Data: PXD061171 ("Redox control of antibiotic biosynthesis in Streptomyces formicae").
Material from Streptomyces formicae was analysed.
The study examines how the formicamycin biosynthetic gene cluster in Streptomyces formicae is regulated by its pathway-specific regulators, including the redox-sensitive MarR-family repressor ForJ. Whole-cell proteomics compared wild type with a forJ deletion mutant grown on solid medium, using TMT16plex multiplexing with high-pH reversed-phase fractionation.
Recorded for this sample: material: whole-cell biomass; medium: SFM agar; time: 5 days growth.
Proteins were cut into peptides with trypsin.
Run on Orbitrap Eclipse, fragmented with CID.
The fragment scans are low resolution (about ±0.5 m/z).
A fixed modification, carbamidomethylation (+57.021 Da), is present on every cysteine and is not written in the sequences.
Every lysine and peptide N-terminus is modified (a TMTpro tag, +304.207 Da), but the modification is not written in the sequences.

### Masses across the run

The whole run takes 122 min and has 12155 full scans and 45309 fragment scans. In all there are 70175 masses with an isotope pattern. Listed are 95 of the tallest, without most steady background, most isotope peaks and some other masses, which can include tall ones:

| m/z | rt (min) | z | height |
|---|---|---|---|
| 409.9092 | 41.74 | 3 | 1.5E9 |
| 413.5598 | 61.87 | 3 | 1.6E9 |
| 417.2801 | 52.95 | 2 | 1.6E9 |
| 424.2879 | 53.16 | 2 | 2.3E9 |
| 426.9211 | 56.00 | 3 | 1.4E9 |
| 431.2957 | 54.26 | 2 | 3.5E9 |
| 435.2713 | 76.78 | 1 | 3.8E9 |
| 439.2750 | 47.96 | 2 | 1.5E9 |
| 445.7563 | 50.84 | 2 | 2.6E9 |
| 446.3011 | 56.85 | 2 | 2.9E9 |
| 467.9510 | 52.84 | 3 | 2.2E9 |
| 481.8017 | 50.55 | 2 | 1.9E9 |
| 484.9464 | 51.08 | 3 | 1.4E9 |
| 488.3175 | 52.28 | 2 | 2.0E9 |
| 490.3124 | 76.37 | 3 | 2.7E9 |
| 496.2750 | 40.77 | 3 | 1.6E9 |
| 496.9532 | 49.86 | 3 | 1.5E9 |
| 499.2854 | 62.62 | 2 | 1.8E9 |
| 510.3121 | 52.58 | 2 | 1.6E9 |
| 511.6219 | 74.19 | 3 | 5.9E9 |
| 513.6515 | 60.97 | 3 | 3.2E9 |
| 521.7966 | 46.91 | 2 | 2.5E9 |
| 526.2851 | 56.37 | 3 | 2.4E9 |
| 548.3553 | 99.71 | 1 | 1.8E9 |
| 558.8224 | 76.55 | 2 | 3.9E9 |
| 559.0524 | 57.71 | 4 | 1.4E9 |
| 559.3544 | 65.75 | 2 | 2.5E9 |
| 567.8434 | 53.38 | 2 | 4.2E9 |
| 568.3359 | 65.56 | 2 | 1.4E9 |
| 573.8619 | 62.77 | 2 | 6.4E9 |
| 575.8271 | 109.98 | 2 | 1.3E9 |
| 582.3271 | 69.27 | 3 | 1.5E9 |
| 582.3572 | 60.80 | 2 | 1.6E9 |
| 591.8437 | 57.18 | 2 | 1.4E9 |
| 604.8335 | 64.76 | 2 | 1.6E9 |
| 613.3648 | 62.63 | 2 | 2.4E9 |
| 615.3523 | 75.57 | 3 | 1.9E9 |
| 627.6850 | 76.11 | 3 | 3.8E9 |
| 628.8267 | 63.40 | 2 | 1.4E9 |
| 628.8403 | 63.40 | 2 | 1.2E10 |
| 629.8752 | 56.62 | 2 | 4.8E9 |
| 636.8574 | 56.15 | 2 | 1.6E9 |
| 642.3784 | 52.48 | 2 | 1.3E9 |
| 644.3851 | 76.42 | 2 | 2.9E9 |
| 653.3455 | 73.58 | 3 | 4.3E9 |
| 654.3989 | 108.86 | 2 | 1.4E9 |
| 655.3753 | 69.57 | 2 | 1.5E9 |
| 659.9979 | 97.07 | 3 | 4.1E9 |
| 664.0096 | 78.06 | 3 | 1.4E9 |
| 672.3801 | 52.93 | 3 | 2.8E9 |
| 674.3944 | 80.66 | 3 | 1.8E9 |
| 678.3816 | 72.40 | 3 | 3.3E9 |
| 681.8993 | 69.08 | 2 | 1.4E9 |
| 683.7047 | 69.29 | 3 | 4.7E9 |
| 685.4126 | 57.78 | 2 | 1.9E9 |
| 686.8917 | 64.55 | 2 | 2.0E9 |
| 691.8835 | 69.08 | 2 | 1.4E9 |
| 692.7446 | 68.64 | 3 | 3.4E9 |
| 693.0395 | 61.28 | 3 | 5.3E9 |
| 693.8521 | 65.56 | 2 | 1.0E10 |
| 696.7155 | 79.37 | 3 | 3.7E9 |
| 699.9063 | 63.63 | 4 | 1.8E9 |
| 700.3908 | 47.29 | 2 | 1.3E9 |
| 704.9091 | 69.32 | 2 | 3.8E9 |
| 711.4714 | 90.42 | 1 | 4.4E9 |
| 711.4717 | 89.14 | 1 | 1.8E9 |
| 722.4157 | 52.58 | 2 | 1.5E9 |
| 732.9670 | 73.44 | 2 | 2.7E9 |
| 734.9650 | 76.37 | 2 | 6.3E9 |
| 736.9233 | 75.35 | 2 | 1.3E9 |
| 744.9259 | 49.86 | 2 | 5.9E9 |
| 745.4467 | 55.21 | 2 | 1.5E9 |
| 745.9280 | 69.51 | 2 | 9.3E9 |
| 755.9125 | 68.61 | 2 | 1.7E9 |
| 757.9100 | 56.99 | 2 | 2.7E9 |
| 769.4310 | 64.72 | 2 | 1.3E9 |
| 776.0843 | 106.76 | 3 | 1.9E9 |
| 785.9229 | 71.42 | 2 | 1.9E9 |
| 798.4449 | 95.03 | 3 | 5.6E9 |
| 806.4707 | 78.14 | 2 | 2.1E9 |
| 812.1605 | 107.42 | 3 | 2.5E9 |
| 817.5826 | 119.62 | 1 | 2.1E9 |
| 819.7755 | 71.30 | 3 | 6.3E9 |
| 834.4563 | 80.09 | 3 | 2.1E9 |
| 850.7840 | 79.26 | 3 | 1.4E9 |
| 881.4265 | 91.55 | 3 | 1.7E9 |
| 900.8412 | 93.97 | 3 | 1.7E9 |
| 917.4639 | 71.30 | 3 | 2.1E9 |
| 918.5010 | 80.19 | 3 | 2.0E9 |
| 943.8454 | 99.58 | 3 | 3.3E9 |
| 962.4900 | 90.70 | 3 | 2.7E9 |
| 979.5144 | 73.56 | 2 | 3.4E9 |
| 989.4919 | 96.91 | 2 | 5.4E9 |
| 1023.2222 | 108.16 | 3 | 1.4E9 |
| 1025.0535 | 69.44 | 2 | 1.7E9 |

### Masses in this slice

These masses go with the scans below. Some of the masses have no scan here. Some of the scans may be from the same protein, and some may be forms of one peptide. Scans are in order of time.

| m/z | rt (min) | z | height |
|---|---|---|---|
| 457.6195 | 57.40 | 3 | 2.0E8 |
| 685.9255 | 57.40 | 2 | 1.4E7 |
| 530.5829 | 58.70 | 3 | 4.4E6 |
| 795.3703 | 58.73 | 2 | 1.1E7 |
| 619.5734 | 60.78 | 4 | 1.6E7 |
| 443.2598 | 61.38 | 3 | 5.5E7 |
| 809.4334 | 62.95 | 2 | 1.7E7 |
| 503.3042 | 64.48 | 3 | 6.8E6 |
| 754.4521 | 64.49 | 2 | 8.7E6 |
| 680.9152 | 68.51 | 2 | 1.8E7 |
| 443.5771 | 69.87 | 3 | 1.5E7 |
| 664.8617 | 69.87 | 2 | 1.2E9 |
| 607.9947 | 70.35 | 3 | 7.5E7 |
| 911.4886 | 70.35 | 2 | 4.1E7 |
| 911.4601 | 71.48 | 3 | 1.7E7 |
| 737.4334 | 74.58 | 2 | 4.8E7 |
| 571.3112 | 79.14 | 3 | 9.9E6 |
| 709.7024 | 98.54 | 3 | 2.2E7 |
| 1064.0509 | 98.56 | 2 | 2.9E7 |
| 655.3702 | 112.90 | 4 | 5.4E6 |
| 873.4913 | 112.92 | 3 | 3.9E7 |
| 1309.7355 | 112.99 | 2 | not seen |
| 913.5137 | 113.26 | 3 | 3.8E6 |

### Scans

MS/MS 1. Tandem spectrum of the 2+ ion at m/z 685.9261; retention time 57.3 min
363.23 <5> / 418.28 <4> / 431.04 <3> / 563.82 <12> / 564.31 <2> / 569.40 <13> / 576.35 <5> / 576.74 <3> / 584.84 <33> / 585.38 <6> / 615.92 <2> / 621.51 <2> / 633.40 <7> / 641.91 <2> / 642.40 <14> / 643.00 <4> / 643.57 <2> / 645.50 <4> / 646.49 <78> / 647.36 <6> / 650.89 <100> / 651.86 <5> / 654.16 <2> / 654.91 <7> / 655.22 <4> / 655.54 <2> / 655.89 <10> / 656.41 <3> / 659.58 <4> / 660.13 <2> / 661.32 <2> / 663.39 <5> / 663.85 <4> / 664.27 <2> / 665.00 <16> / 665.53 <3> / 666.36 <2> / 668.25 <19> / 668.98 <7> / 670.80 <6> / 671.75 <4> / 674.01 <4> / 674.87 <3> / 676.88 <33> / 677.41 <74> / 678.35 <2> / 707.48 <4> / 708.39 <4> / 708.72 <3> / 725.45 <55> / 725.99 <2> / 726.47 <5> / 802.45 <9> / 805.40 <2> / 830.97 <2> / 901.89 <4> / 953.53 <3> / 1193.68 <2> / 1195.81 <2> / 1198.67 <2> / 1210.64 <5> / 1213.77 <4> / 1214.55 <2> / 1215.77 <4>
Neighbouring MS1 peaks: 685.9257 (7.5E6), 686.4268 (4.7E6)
Best match: LIDRPLRPS
Est. probability: 98%
Annotation: 418.28 b1, 569.40 y5, 584.84 b7 2+, 646.49 b3, 647.36 b3 isotope, 677.41 prec-H2O 2+, 707.48 y6-H2O, 708.39 y6-NH3, 725.45 y6, 802.45 b4, 953.53 y8

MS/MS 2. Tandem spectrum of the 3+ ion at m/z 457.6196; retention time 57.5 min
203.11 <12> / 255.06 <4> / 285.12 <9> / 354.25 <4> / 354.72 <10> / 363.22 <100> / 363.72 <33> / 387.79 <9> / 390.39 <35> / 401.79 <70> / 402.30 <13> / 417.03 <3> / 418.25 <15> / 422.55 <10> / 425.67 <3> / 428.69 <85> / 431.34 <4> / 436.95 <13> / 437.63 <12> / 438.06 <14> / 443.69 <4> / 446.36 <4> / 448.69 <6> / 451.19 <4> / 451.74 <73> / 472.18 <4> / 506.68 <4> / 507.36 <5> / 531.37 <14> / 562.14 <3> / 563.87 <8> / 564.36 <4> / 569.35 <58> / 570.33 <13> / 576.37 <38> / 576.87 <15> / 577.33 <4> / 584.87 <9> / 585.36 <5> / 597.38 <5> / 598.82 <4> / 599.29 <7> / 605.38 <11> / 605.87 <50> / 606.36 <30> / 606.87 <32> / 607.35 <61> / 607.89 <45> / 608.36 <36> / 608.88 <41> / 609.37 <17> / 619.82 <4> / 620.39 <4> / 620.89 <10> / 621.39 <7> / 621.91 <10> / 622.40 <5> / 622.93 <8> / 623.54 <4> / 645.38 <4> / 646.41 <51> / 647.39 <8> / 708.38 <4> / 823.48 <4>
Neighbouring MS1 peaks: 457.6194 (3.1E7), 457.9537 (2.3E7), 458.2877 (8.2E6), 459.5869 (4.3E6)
The same neutral mass as scan 1, at another charge and at about the same time. The peaks in common include scan 1's b1, b3, b7 2+ and y5.
Best match: LIDRPLRPS
Est. probability: 99%
Annotation: 203.11 y2, 285.12 y5 2+, 363.22 y6 2+, 390.39 a1 or b7 3+, 401.79 b4 2+, 418.25 b1, 451.74 prec-H2O 3+, 472.18 y4, 531.37 b2, 569.35 y5, 570.33 y5 isotope, 584.87 b7 2+, 646.41 b3, 647.39 b3 isotope

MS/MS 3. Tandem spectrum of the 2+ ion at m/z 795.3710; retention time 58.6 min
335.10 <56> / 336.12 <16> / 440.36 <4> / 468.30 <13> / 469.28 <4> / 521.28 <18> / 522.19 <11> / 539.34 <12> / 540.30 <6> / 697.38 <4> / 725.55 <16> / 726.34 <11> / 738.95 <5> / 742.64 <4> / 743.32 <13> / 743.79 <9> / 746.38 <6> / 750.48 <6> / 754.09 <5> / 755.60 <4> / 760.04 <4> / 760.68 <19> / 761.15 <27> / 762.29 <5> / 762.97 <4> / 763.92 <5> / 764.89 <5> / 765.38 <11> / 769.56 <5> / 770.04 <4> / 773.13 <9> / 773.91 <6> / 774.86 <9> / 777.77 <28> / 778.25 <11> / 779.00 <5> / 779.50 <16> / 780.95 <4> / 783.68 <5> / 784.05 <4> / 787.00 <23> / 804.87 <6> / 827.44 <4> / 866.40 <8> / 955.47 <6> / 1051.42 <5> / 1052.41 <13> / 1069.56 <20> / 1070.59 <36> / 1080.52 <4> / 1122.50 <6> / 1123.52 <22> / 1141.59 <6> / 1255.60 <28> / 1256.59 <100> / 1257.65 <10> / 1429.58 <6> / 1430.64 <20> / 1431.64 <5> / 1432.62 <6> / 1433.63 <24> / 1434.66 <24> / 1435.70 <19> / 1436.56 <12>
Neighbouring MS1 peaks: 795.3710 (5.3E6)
Best match: YAWTGADADCR
Est. probability: 99%
Annotation: 335.10 y2, 440.36 a1, 468.30 b1, 469.28 b1 isotope, 521.28 y4 or b2-H2O, 539.34 b2, 540.30 b2 isotope, 697.38 a3, 725.55 b3, 746.38 y7-H2O, 1051.42 y9, 1069.56 b7, 1255.60 b9

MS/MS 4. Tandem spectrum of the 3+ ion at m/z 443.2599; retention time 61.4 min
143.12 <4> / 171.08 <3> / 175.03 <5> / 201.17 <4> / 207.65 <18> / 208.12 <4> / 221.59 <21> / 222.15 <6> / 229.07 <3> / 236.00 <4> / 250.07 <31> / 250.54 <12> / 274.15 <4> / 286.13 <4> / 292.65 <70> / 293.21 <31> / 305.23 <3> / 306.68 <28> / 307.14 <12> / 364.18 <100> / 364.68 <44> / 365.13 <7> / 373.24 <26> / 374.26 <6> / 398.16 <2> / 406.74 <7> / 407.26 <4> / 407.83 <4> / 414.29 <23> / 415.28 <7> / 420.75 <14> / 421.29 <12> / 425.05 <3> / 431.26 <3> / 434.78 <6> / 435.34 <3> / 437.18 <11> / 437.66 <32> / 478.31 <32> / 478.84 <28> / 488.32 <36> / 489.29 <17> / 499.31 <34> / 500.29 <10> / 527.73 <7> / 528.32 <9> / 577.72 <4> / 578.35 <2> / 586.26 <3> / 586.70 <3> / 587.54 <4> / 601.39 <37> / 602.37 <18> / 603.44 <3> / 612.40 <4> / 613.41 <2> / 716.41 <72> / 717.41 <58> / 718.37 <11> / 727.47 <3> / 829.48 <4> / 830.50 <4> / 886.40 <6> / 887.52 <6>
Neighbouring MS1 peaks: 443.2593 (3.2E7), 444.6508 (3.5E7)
Best match: HGIDLDVVR
Est. probability: 99%
Annotation: 221.59 b1 2+, 250.07 b2 2+, 274.15 y2, 306.68 b3 2+, 364.18 b4 2+, 373.24 y3, 374.26 y3 isotope, 414.29 a1, 420.75 b5 2+, 437.66 prec-H2O 3+, 478.31 b6 2+, 488.32 y4, 499.31 b2, 500.29 b2 isotope, 601.39 y5, 602.37 y5 isotope, 612.40 b3, 716.41 y6, 727.47 b4, 829.48 y7

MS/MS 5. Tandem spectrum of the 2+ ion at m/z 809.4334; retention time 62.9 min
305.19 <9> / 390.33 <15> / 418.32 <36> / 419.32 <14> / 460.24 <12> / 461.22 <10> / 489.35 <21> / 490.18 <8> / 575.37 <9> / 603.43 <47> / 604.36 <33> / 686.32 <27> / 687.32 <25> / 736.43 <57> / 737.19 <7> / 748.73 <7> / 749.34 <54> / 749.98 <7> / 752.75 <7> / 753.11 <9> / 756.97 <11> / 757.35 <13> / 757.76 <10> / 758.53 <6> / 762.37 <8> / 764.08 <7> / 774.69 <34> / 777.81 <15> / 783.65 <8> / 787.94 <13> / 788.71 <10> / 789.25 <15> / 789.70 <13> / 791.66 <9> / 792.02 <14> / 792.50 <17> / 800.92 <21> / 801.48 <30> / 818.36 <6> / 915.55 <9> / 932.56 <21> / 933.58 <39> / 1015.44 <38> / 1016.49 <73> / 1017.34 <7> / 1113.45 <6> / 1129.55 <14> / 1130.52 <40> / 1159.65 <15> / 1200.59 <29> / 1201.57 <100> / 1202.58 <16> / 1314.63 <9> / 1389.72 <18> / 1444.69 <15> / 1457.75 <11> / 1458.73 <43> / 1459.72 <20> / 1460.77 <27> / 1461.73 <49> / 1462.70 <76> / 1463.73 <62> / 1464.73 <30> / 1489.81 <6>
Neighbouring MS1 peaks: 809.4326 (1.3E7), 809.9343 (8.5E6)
Best match: IANPTMPEVGER
Est. probability: 99%
Annotation: 390.33 a1, 418.32 b1, 419.32 b1 isotope, 460.24 y4, 489.35 b2, 490.18 b2 isotope, 575.37 a3, 603.43 b3, 686.32 y6, 783.65 b5-H2O, 801.48 b5, 915.55 b6-NH3, 932.56 b6, 1015.44 y9, 1129.55 y10, 1200.59 y11, 1314.63 b10

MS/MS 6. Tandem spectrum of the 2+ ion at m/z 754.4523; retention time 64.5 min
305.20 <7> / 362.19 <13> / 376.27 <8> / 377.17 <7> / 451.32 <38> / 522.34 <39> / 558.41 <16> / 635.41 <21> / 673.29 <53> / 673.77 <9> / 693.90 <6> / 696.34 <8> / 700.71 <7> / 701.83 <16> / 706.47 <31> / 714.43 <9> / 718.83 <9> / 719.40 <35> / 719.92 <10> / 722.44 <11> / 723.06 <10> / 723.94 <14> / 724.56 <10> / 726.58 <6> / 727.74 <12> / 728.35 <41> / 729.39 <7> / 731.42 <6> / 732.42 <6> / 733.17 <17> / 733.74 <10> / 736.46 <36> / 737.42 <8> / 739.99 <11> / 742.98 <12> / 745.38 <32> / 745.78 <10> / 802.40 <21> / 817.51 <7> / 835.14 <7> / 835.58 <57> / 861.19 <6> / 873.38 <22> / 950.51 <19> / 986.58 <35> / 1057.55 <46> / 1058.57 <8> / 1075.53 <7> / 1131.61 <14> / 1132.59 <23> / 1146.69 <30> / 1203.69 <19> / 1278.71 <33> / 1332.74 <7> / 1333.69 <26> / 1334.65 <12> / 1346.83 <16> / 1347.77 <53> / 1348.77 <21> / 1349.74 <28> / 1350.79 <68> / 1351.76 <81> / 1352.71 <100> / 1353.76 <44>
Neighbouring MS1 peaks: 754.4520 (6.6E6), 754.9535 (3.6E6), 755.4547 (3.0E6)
Best match: GPVDEALAK
Est. probability: 99%
Annotation: 362.19 b1, 451.32 y1, 522.34 y2, 558.41 b3, 635.41 y3, 673.29 b4, 706.47 y4, 745.38 prec-H2O 2+, 802.40 b5, 817.51 y5-H2O, 835.58 y5, 873.38 b6, 950.51 y6, 986.58 b7, 1057.55 b8, 1058.57 b8 isotope, 1146.69 y8

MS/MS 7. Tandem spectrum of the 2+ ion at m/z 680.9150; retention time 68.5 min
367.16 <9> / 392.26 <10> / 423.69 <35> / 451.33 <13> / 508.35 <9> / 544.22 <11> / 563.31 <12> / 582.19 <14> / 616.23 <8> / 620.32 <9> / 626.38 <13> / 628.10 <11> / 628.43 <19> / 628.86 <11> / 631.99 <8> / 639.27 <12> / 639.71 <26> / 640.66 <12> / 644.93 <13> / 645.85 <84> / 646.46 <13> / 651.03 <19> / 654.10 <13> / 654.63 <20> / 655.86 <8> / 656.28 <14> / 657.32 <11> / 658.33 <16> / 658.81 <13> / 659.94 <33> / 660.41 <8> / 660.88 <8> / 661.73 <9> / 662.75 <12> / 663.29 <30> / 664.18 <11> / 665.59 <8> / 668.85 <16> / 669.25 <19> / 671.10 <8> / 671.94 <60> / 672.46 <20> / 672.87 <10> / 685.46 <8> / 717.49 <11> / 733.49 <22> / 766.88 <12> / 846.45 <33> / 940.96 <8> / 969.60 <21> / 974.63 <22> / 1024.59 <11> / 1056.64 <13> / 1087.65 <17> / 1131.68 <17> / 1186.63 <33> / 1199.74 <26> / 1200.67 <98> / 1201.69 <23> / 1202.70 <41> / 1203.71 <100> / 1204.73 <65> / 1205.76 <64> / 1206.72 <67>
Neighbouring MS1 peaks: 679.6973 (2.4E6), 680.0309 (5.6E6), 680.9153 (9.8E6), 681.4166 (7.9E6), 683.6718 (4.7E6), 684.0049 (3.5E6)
Best match: SGNLGLQIVR
Est. probability: 99%
Annotation: 392.26 b1, 563.31 b3, 628.43 y5, 658.33 b4-H2O, 671.94 prec-H2O 2+, 685.46 y6, 733.49 b5, 846.45 b6, 969.60 y9, 974.63 b7, 1087.65 b8, 1186.63 b9

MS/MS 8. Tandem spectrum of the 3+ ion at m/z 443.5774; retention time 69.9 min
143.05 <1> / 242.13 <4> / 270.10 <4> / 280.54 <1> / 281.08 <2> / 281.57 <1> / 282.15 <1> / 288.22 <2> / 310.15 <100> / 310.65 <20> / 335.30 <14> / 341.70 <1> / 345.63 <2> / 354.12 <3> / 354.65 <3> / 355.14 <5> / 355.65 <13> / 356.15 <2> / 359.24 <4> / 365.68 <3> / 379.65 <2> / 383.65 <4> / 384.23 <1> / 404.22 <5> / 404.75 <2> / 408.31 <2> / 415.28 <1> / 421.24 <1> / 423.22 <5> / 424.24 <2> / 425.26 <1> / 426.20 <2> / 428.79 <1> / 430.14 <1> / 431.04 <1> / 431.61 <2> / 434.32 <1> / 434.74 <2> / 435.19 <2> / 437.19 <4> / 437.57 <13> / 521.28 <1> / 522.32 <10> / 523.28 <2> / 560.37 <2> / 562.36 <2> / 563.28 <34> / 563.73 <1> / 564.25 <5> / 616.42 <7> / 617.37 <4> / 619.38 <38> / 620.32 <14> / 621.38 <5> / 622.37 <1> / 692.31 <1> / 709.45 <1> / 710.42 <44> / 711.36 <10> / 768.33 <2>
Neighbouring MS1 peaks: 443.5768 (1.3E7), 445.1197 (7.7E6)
Best match: EEFPYAIR
Est. probability: 99%
Annotation: 310.15 y5 2+, 355.65 b3 2+, 359.24 y3, 383.65 y6 2+, 404.22 b4 2+, 437.57 prec-H2O 3+, 522.32 y4, 523.28 y4 isotope, 563.28 b2, 619.38 y5, 620.32 y5 isotope, 710.42 b3, 711.36 b3 isotope

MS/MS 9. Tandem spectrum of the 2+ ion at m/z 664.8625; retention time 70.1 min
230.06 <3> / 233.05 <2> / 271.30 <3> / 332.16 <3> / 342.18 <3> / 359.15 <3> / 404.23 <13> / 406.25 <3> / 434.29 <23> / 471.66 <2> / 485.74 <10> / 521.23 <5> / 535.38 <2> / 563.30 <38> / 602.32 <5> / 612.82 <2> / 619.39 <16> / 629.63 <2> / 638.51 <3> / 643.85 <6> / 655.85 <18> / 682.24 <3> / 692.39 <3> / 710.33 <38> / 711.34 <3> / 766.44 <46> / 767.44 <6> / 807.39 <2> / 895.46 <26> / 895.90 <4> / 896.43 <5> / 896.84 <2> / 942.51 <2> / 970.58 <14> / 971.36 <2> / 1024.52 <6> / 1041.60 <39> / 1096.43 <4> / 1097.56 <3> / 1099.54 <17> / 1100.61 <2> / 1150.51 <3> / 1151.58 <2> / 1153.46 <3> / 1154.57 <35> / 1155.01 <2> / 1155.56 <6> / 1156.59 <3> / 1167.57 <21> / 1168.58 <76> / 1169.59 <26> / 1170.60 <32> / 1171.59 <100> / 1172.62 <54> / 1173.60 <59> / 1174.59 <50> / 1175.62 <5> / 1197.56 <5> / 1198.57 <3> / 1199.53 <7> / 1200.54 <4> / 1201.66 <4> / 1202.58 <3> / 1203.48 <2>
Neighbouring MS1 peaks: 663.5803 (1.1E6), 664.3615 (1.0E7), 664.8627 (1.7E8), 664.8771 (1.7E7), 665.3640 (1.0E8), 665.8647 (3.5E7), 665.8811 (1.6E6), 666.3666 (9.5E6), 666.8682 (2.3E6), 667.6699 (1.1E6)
The same neutral mass as scan 8, at another charge and at about the same time. The peaks in common include that scan's b2, b3, y3 and y5.
Best match: EEFPYAIR
Est. probability: 99%
Annotation: 342.18 y3-NH3, 359.15 y3, 406.25 a1, 434.29 b1, 535.38 a2, 563.30 b2, 602.32 y5-NH3, 619.39 y5, 655.85 prec-H2O 2+, 692.39 b3-H2O, 710.33 b3, 711.34 b3 isotope, 766.44 y6, 767.44 y6 isotope, 807.39 b4, 895.46 y7, 942.51 a5, 970.58 b5, 1041.60 b6, 1154.57 b7

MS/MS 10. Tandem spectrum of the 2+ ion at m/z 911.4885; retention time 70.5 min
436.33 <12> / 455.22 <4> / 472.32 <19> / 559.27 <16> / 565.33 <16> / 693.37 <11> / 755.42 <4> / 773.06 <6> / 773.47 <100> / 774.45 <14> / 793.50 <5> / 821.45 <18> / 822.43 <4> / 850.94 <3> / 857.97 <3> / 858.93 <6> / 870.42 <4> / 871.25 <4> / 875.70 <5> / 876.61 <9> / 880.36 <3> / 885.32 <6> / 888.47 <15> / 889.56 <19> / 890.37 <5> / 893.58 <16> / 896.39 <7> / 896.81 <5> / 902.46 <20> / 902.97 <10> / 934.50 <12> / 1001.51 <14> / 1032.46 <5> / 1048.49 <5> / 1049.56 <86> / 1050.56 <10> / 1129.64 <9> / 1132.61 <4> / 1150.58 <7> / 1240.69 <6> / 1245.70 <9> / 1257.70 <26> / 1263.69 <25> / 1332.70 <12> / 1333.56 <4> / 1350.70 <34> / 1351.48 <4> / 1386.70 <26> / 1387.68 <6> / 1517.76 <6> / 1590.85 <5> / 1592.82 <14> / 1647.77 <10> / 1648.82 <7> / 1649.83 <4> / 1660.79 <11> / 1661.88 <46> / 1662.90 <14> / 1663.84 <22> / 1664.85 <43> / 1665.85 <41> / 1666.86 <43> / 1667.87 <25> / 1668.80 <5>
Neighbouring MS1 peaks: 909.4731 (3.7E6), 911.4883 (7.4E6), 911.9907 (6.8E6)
Best match: MEQQLDTLSPVTR
Est. probability: 99%
Annotation: 436.33 b1, 455.22 y4-NH3, 472.32 y4, 559.27 y5, 565.33 b2, 693.37 b3, 755.42 y7-H2O, 773.47 y7, 774.45 y7 isotope, 793.50 a4, 821.45 b4, 822.43 b4 isotope, 870.42 y8-H2O, 888.47 y8, 902.46 prec-H2O 2+, 934.50 b5, 1001.51 y9, 1032.46 b6-NH3, 1049.56 b6, 1050.56 b6 isotope, 1129.64 y10, 1132.61 b7-H2O, 1150.58 b7, 1240.69 y11-NH3, 1245.70 b8-H2O, 1257.70 y11, 1263.69 b8, 1332.70 b9-H2O, 1333.56 b9-H2O isotope, 1350.70 b9, 1386.70 y12, 1387.68 y12 isotope, 1647.77 b12, 1648.82 b12 isotope

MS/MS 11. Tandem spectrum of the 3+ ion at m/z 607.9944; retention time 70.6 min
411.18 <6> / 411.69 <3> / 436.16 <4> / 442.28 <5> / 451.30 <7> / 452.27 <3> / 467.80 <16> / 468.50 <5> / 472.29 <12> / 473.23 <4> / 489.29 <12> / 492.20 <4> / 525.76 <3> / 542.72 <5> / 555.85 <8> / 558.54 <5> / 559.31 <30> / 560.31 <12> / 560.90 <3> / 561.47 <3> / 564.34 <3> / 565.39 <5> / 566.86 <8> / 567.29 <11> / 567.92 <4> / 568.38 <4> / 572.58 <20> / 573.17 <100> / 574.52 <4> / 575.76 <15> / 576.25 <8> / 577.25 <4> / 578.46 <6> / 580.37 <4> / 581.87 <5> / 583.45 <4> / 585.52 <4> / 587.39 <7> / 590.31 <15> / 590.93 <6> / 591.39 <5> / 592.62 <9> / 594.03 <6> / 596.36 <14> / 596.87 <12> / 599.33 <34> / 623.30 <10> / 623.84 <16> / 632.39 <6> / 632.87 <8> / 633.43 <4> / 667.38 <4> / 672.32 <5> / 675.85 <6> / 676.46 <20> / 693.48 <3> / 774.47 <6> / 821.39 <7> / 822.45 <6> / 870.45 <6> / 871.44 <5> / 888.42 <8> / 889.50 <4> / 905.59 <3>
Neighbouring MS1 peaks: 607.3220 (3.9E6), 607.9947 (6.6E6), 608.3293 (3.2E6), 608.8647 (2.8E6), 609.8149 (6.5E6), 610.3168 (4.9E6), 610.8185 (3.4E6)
Same neutral mass as scan 10, in a different charge state and at about the same time. Recurring here: that scan's b3, b4, y4, y5 and y8.
Best match: MEQQLDTLSPVTR
Est. probability: 99%
Annotation: 472.29 y4, 473.23 y4 isotope, 559.31 y5, 560.31 y5 isotope, 566.86 b7-H2O 2+, 575.76 b7 2+, 623.30 b8-H2O 2+, 672.32 y6, 693.48 b3, 821.39 b4, 888.42 y8, 889.50 y8 isotope

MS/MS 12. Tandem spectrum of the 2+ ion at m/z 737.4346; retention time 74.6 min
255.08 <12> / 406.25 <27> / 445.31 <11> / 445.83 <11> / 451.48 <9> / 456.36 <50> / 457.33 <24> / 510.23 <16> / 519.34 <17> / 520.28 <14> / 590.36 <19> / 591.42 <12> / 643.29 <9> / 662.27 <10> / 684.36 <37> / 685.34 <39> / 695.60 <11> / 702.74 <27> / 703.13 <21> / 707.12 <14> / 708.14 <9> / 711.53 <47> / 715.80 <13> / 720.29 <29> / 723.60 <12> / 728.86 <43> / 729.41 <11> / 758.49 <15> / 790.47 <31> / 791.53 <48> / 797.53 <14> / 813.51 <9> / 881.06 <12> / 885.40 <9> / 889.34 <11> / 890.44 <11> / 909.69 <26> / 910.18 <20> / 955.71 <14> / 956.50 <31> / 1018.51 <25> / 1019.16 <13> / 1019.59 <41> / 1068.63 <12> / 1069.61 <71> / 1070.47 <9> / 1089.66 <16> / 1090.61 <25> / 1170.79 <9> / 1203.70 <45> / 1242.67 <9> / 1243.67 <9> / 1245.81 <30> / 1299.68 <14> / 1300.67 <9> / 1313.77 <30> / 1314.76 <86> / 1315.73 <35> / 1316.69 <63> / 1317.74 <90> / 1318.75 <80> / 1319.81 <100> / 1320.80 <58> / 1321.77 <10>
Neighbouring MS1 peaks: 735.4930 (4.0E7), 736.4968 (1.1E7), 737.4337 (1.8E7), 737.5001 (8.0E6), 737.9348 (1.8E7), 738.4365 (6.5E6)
Best match: TLAAEVEAIPR
Est. probability: 99%
Annotation: 255.08 y2-NH3, 406.25 b1, 456.36 y4, 519.34 b2, 590.36 b3, 643.29 b4-H2O, 684.36 y6, 728.86 prec-H2O 2+, 790.47 b5, 813.51 y7, 889.34 b6, 955.71 y9, 1018.51 b7, 1068.63 y10, 1089.66 b8, 1299.68 b10, 1300.67 b10 isotope

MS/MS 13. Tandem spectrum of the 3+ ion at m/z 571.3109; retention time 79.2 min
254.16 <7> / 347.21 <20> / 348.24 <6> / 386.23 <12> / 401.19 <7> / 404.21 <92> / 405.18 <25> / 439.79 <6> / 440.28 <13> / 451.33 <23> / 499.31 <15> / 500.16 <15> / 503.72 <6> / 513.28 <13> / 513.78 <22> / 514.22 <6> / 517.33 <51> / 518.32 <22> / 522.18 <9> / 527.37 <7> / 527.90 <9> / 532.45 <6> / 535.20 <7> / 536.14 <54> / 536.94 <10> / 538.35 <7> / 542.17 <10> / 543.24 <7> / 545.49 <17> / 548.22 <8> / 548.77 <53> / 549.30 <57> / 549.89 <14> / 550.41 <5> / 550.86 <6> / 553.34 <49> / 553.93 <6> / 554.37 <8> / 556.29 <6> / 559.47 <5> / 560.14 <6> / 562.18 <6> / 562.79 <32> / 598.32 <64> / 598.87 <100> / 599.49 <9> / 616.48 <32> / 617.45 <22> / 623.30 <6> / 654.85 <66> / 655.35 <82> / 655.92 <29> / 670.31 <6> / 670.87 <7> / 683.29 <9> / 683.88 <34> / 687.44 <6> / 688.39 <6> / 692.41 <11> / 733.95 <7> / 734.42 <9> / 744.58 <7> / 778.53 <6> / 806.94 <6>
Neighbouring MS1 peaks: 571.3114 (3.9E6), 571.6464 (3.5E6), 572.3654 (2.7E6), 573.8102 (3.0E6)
Best match: FDLSEEAVIGTAR
Est. probability: 90%
Annotation: 347.21 y3, 386.23 y4-H2O, 404.21 y4, 405.18 y4 isotope, 499.31 y5-H2O, 513.28 b6 2+, 517.33 y5, 518.32 y5 isotope, 548.77 b7 2+, 598.32 b8 2+, 616.48 y6, 655.35 b9 2+, 683.29 b10 2+, 687.44 y7, 733.95 b11 2+

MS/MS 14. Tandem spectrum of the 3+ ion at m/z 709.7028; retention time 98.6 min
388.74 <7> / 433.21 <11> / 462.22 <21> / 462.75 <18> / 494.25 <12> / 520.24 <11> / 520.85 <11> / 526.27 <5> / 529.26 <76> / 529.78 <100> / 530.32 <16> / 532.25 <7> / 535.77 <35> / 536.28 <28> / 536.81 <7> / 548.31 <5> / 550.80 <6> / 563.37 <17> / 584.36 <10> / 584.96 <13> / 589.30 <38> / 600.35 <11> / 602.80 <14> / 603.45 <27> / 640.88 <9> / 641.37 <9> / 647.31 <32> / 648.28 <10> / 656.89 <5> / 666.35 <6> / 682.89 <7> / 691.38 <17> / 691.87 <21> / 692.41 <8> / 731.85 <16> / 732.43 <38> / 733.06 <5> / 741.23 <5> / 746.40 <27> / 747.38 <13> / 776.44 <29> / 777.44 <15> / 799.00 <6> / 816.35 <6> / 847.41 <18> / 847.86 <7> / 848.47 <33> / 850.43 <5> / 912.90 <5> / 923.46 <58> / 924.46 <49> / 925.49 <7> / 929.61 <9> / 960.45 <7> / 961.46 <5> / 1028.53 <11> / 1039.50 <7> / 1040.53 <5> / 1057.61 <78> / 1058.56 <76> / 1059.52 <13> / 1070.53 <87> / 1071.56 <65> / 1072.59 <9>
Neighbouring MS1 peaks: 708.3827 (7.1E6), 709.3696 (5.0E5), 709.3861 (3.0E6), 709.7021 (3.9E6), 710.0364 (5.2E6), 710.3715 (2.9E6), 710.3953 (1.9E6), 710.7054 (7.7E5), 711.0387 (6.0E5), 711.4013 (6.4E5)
Best match: DQLDFFPLTVDVEER
Est. probability: 99%
Annotation: 433.21 y3, 520.24 a2 or y9-H2O 2+, 529.78 y9 2+, 532.25 y4, 548.31 b2, 584.36 b7 2+, 602.80 y10 2+, 640.88 b8 2+, 647.31 y5, 648.28 y5 isotope, 691.38 b9 2+, 746.40 y6, 747.38 y6 isotope, 776.44 b4, 777.44 b4 isotope, 847.41 y7, 847.86 b12 2+, 923.46 b5, 960.45 y8, 961.46 y8 isotope, 1057.61 y9, 1070.53 b6, 1071.56 b6 isotope

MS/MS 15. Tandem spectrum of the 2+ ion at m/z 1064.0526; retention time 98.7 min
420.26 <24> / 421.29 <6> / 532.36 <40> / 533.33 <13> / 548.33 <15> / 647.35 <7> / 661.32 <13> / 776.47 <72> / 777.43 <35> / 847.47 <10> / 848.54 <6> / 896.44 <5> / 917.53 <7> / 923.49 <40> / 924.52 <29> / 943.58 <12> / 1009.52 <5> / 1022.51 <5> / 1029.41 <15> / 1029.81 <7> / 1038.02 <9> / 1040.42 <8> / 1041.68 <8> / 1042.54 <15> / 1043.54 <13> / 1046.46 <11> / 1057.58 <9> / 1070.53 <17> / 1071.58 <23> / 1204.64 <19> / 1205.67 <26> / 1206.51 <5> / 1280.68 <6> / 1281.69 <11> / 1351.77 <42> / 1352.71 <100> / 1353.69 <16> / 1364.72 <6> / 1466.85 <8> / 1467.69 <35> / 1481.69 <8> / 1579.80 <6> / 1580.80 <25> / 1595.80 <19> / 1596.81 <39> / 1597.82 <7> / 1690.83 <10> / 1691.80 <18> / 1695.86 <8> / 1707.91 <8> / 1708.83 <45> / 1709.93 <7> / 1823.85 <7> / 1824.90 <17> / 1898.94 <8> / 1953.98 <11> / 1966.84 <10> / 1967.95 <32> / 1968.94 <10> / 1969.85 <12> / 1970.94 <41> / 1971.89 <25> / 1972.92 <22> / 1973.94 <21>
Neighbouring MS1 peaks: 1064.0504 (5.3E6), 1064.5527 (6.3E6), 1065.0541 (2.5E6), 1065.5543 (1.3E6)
Same neutral mass as scan 14, at another charge and at about the same time. Shared peaks include that scan's b2, b4, b5, b6, y4, y5, y7 and y9.
Best match: DQLDFFPLTVDVEER
Est. probability: 99%
Annotation: 420.26 b1, 421.29 b1 isotope, 532.36 y4, 533.33 y4 isotope, 548.33 b2, 647.35 y5, 661.32 b3, 776.47 b4, 777.43 b4 isotope, 847.47 y7, 848.54 y7 isotope, 923.49 b5, 924.52 b5 isotope, 943.58 y8-NH3, 1042.54 a6, 1057.58 y9, 1070.53 b6, 1204.64 y10, 1280.68 b8, 1351.77 y11, 1364.72 b9-NH3, 1466.85 y12, 1579.80 y13, 1595.80 b11, 1690.83 y14-NH3, 1707.91 y14, 1823.85 b13

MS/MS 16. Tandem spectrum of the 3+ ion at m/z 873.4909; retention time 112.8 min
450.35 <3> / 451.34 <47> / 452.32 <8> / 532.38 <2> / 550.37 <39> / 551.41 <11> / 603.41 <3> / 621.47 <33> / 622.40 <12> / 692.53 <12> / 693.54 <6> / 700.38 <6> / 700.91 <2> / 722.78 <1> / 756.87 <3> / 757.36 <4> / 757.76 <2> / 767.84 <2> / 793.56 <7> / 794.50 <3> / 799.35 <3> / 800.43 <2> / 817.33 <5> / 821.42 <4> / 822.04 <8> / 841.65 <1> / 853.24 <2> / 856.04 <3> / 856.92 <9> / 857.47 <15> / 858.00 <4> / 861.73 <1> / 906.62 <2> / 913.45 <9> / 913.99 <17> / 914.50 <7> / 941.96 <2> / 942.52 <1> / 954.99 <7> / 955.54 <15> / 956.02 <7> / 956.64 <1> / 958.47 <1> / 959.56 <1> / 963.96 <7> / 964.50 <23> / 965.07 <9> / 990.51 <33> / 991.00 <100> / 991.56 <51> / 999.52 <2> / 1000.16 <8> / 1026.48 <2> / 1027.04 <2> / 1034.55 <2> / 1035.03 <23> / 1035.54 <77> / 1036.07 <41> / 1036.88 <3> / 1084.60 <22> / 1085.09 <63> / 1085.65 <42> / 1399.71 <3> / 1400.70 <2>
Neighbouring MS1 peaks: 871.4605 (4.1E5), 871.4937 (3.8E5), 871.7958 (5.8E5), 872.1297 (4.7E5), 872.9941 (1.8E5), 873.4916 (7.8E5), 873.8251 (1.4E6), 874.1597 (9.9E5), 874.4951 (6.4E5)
Best match: VFLDYQDDVLEALTAAVK
Est. probability: 90%
Annotation: 451.34 y1, 452.32 y1 isotope, 550.37 y2, 603.41 y3-H2O, 621.47 y3, 622.40 y3 isotope, 692.53 y4, 693.54 y4 isotope, 700.38 b9 2+, 756.87 b10 2+, 793.56 y5, 794.50 y5 isotope, 821.42 b11 2+, 856.92 b12 2+, 913.45 b13 2+, 942.52 b5, 954.99 b14-H2O 2+, 964.50 b14 2+, 990.51 b15-H2O 2+, 1035.54 b16 2+, 1084.60 b17 2+, 1399.71 b9, 1400.70 b9 isotope

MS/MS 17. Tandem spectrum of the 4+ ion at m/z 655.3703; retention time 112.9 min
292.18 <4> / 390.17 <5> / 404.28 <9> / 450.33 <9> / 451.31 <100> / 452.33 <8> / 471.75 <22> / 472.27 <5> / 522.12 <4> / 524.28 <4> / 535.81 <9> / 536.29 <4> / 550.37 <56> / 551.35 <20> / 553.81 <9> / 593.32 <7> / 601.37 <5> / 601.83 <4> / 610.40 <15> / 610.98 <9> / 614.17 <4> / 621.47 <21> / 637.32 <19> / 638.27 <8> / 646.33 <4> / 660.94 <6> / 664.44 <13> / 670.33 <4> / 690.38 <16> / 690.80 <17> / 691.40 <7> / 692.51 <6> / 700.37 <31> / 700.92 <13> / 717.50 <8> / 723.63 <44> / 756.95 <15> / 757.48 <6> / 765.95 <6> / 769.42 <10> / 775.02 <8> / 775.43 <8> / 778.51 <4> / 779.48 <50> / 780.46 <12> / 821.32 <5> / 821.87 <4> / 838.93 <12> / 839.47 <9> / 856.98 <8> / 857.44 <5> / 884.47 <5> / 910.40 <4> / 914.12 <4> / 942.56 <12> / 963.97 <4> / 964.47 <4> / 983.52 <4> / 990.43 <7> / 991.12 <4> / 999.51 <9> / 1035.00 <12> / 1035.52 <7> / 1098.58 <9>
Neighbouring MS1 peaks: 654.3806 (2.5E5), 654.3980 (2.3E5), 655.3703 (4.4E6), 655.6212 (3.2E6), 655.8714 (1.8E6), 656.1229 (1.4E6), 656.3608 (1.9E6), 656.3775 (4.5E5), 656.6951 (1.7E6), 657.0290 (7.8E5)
The same neutral mass as scan 16, in a different charge state and at about the same time. Recurring here: that scan's b5, b9 2+, b10 2+, b12 2+, y1, y2 and y3.
Best match: VFLDYQDDVLEALTAAVK
Est. probability: 99%
Annotation: 404.28 b1, 451.31 y1, 452.33 y1 isotope, 471.75 b5 2+, 535.81 b6 2+, 550.37 y2, 553.81 y8 2+, 610.40 y9 2+, 621.47 y3, 664.44 b3, 700.37 b9 2+, 717.50 y11 2+, 756.95 b10 2+, 775.02 y12 2+, 779.48 b4, 780.46 b4 isotope, 838.93 y13 2+, 856.98 b12 2+, 942.56 b5, 963.97 b14 2+, 999.51 b15 2+, 1035.00 b16 2+ or y16 2+

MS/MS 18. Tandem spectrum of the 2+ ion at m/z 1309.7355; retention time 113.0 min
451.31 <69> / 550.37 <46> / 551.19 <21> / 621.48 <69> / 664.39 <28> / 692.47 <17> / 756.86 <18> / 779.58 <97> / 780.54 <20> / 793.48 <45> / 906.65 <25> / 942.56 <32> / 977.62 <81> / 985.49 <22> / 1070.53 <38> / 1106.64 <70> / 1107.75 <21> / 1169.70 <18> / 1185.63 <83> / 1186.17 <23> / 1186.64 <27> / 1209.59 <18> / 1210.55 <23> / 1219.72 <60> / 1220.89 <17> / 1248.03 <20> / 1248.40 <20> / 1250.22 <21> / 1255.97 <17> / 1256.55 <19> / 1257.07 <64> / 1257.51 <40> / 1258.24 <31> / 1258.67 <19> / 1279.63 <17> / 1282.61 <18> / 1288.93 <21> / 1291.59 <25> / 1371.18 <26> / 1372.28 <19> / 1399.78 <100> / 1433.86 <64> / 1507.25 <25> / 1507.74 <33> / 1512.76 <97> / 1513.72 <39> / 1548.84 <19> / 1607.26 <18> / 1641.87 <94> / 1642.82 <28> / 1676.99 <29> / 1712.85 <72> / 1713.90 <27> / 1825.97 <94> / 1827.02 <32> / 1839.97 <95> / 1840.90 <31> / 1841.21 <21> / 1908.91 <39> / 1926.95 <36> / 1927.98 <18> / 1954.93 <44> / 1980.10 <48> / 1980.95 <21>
The same neutral mass as scan 17, at another charge and at about the same time. Shared peaks include scan 17's b3, b4, b5, y1, y2 and y3.
Best match: VFLDYQDDVLEALTAAVK
Est. probability: 99%
Annotation: 451.31 y1, 550.37 y2, 551.19 y2 isotope, 621.48 y3, 664.39 b3, 692.47 y4, 779.58 b4, 780.54 b4 isotope, 793.48 y5, 906.65 y6, 942.56 b5, 977.62 y7, 1070.53 b6, 1106.64 y8, 1107.75 y8 isotope, 1185.63 b7, 1219.72 y9, 1220.89 y9 isotope, 1282.61 b8-H2O, 1399.78 b9, 1433.86 y11, 1512.76 b10, 1513.72 b10 isotope, 1548.84 y12, 1641.87 b11, 1642.82 b11 isotope, 1676.99 y13, 1712.85 b12, 1713.90 b12 isotope, 1825.97 b13, 1827.02 b13 isotope, 1839.97 y14, 1840.90 y14 isotope, 1926.95 b14, 1927.98 b14 isotope, 1954.93 y15

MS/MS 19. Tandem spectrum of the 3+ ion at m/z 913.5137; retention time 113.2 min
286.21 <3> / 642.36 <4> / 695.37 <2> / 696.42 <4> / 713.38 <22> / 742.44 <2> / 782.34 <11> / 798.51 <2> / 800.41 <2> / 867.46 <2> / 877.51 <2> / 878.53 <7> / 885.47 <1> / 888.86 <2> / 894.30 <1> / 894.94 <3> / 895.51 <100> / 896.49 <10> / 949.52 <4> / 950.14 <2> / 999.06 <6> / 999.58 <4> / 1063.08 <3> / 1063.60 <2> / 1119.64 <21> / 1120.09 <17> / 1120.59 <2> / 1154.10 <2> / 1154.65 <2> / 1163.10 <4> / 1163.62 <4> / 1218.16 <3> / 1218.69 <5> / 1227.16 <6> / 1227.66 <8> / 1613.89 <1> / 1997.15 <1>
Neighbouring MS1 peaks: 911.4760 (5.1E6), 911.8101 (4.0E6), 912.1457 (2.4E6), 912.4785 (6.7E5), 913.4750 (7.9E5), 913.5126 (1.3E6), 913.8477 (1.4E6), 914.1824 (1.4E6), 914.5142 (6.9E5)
Best match: QGPVLTAVLDDTVGNLVQISQPIG
Est. probability: 60%
Annotation: 286.21 y3, 742.44 y7, 782.34 b5-NH3, 798.51 b13-H2O 2+, 949.52 b16 2+, 999.06 b17 2+, 1063.08 b18 2+, 1119.64 b19 2+, 1154.10 b20-H2O 2+, 1163.62 b20 2+, 1218.16 b21-H2O 2+, 1227.66 b21 2+, 1613.89 b13, 1997.15 b17

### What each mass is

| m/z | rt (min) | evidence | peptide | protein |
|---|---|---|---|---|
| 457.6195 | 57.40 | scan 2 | LIDRPLRPS | pnp |
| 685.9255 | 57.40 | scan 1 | LIDRPLRPS | pnp |
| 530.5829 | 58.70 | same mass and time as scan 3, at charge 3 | YAWTGADADCR | N-formylglutamate deformylase [alternative form] (A0A291Q9X1) |
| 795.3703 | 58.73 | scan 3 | YAWTGADADCR | N-formylglutamate deformylase [alternative form] (A0A291Q9X1) |
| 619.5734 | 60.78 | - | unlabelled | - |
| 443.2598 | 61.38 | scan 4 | HGIDLDVVR | N-formylglutamate deformylase [alternative form] (A0A291Q9X1) |
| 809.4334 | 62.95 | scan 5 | IANPTMPEVGER | pnp |
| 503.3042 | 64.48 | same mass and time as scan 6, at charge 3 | GPVDEALAK | histidine kinase (A0A291QG16) |
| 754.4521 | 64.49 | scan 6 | GPVDEALAK | histidine kinase (A0A291QG16) |
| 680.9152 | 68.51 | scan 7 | SGNLGLQIVR | histidine kinase (A0A291QG16) |
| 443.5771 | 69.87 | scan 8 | EEFPYAIR | pnp |
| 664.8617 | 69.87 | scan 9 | EEFPYAIR | pnp |
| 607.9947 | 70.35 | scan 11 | MEQQLDTLSPVTR | pnp |
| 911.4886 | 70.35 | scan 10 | MEQQLDTLSPVTR | pnp |
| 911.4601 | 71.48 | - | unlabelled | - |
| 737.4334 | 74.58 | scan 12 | TLAAEVEAIPR | pnp |
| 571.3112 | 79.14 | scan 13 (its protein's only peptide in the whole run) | FDLSEEAVIGTAR | citrate synthase (unknown stereospecificity) (A0A291QHR0) (rests on one peptide) |
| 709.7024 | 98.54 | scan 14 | DQLDFFPLTVDVEER | pnp |
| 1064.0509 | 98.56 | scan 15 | DQLDFFPLTVDVEER | pnp |
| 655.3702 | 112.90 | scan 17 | VFLDYQDDVLEALTAAVK | pnp |
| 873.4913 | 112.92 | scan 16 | VFLDYQDDVLEALTAAVK | pnp |
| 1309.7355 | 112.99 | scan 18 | VFLDYQDDVLEALTAAVK | pnp |
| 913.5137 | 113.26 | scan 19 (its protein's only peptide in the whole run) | QGPVLTAVLDDTVGNLVQISQPIG (uncertain) | Lactoylglutathione lyase-related lyase (A0A291Q5G1), if the peptide is right (rests on one peptide) |

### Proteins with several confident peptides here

- Scans 1, 2, 5, 8, 9, 10, 11, 12, 14, 15, 16, 17 and 18: 7 peptides of Polyribonucleotide nucleotidyltransferase (pnp, A0A291QHG1). These scans cover residues 59-73, 101-109, 259-276, 350-360, 385-397, 443-450 and 642-653 of its 738 residues.
- Scans 3 and 4: 2 peptides of N-formylglutamate deformylase [alternative form] (KY5_3257c, A0A291Q9X1). These scans cover residues 20-30 and 302-310 of its 400 residues.
- Scans 6 and 7: 2 peptides of histidine kinase (KY5_5367, A0A291QG16). These scans cover residues 221-229 and 446-455 of its 488 residues.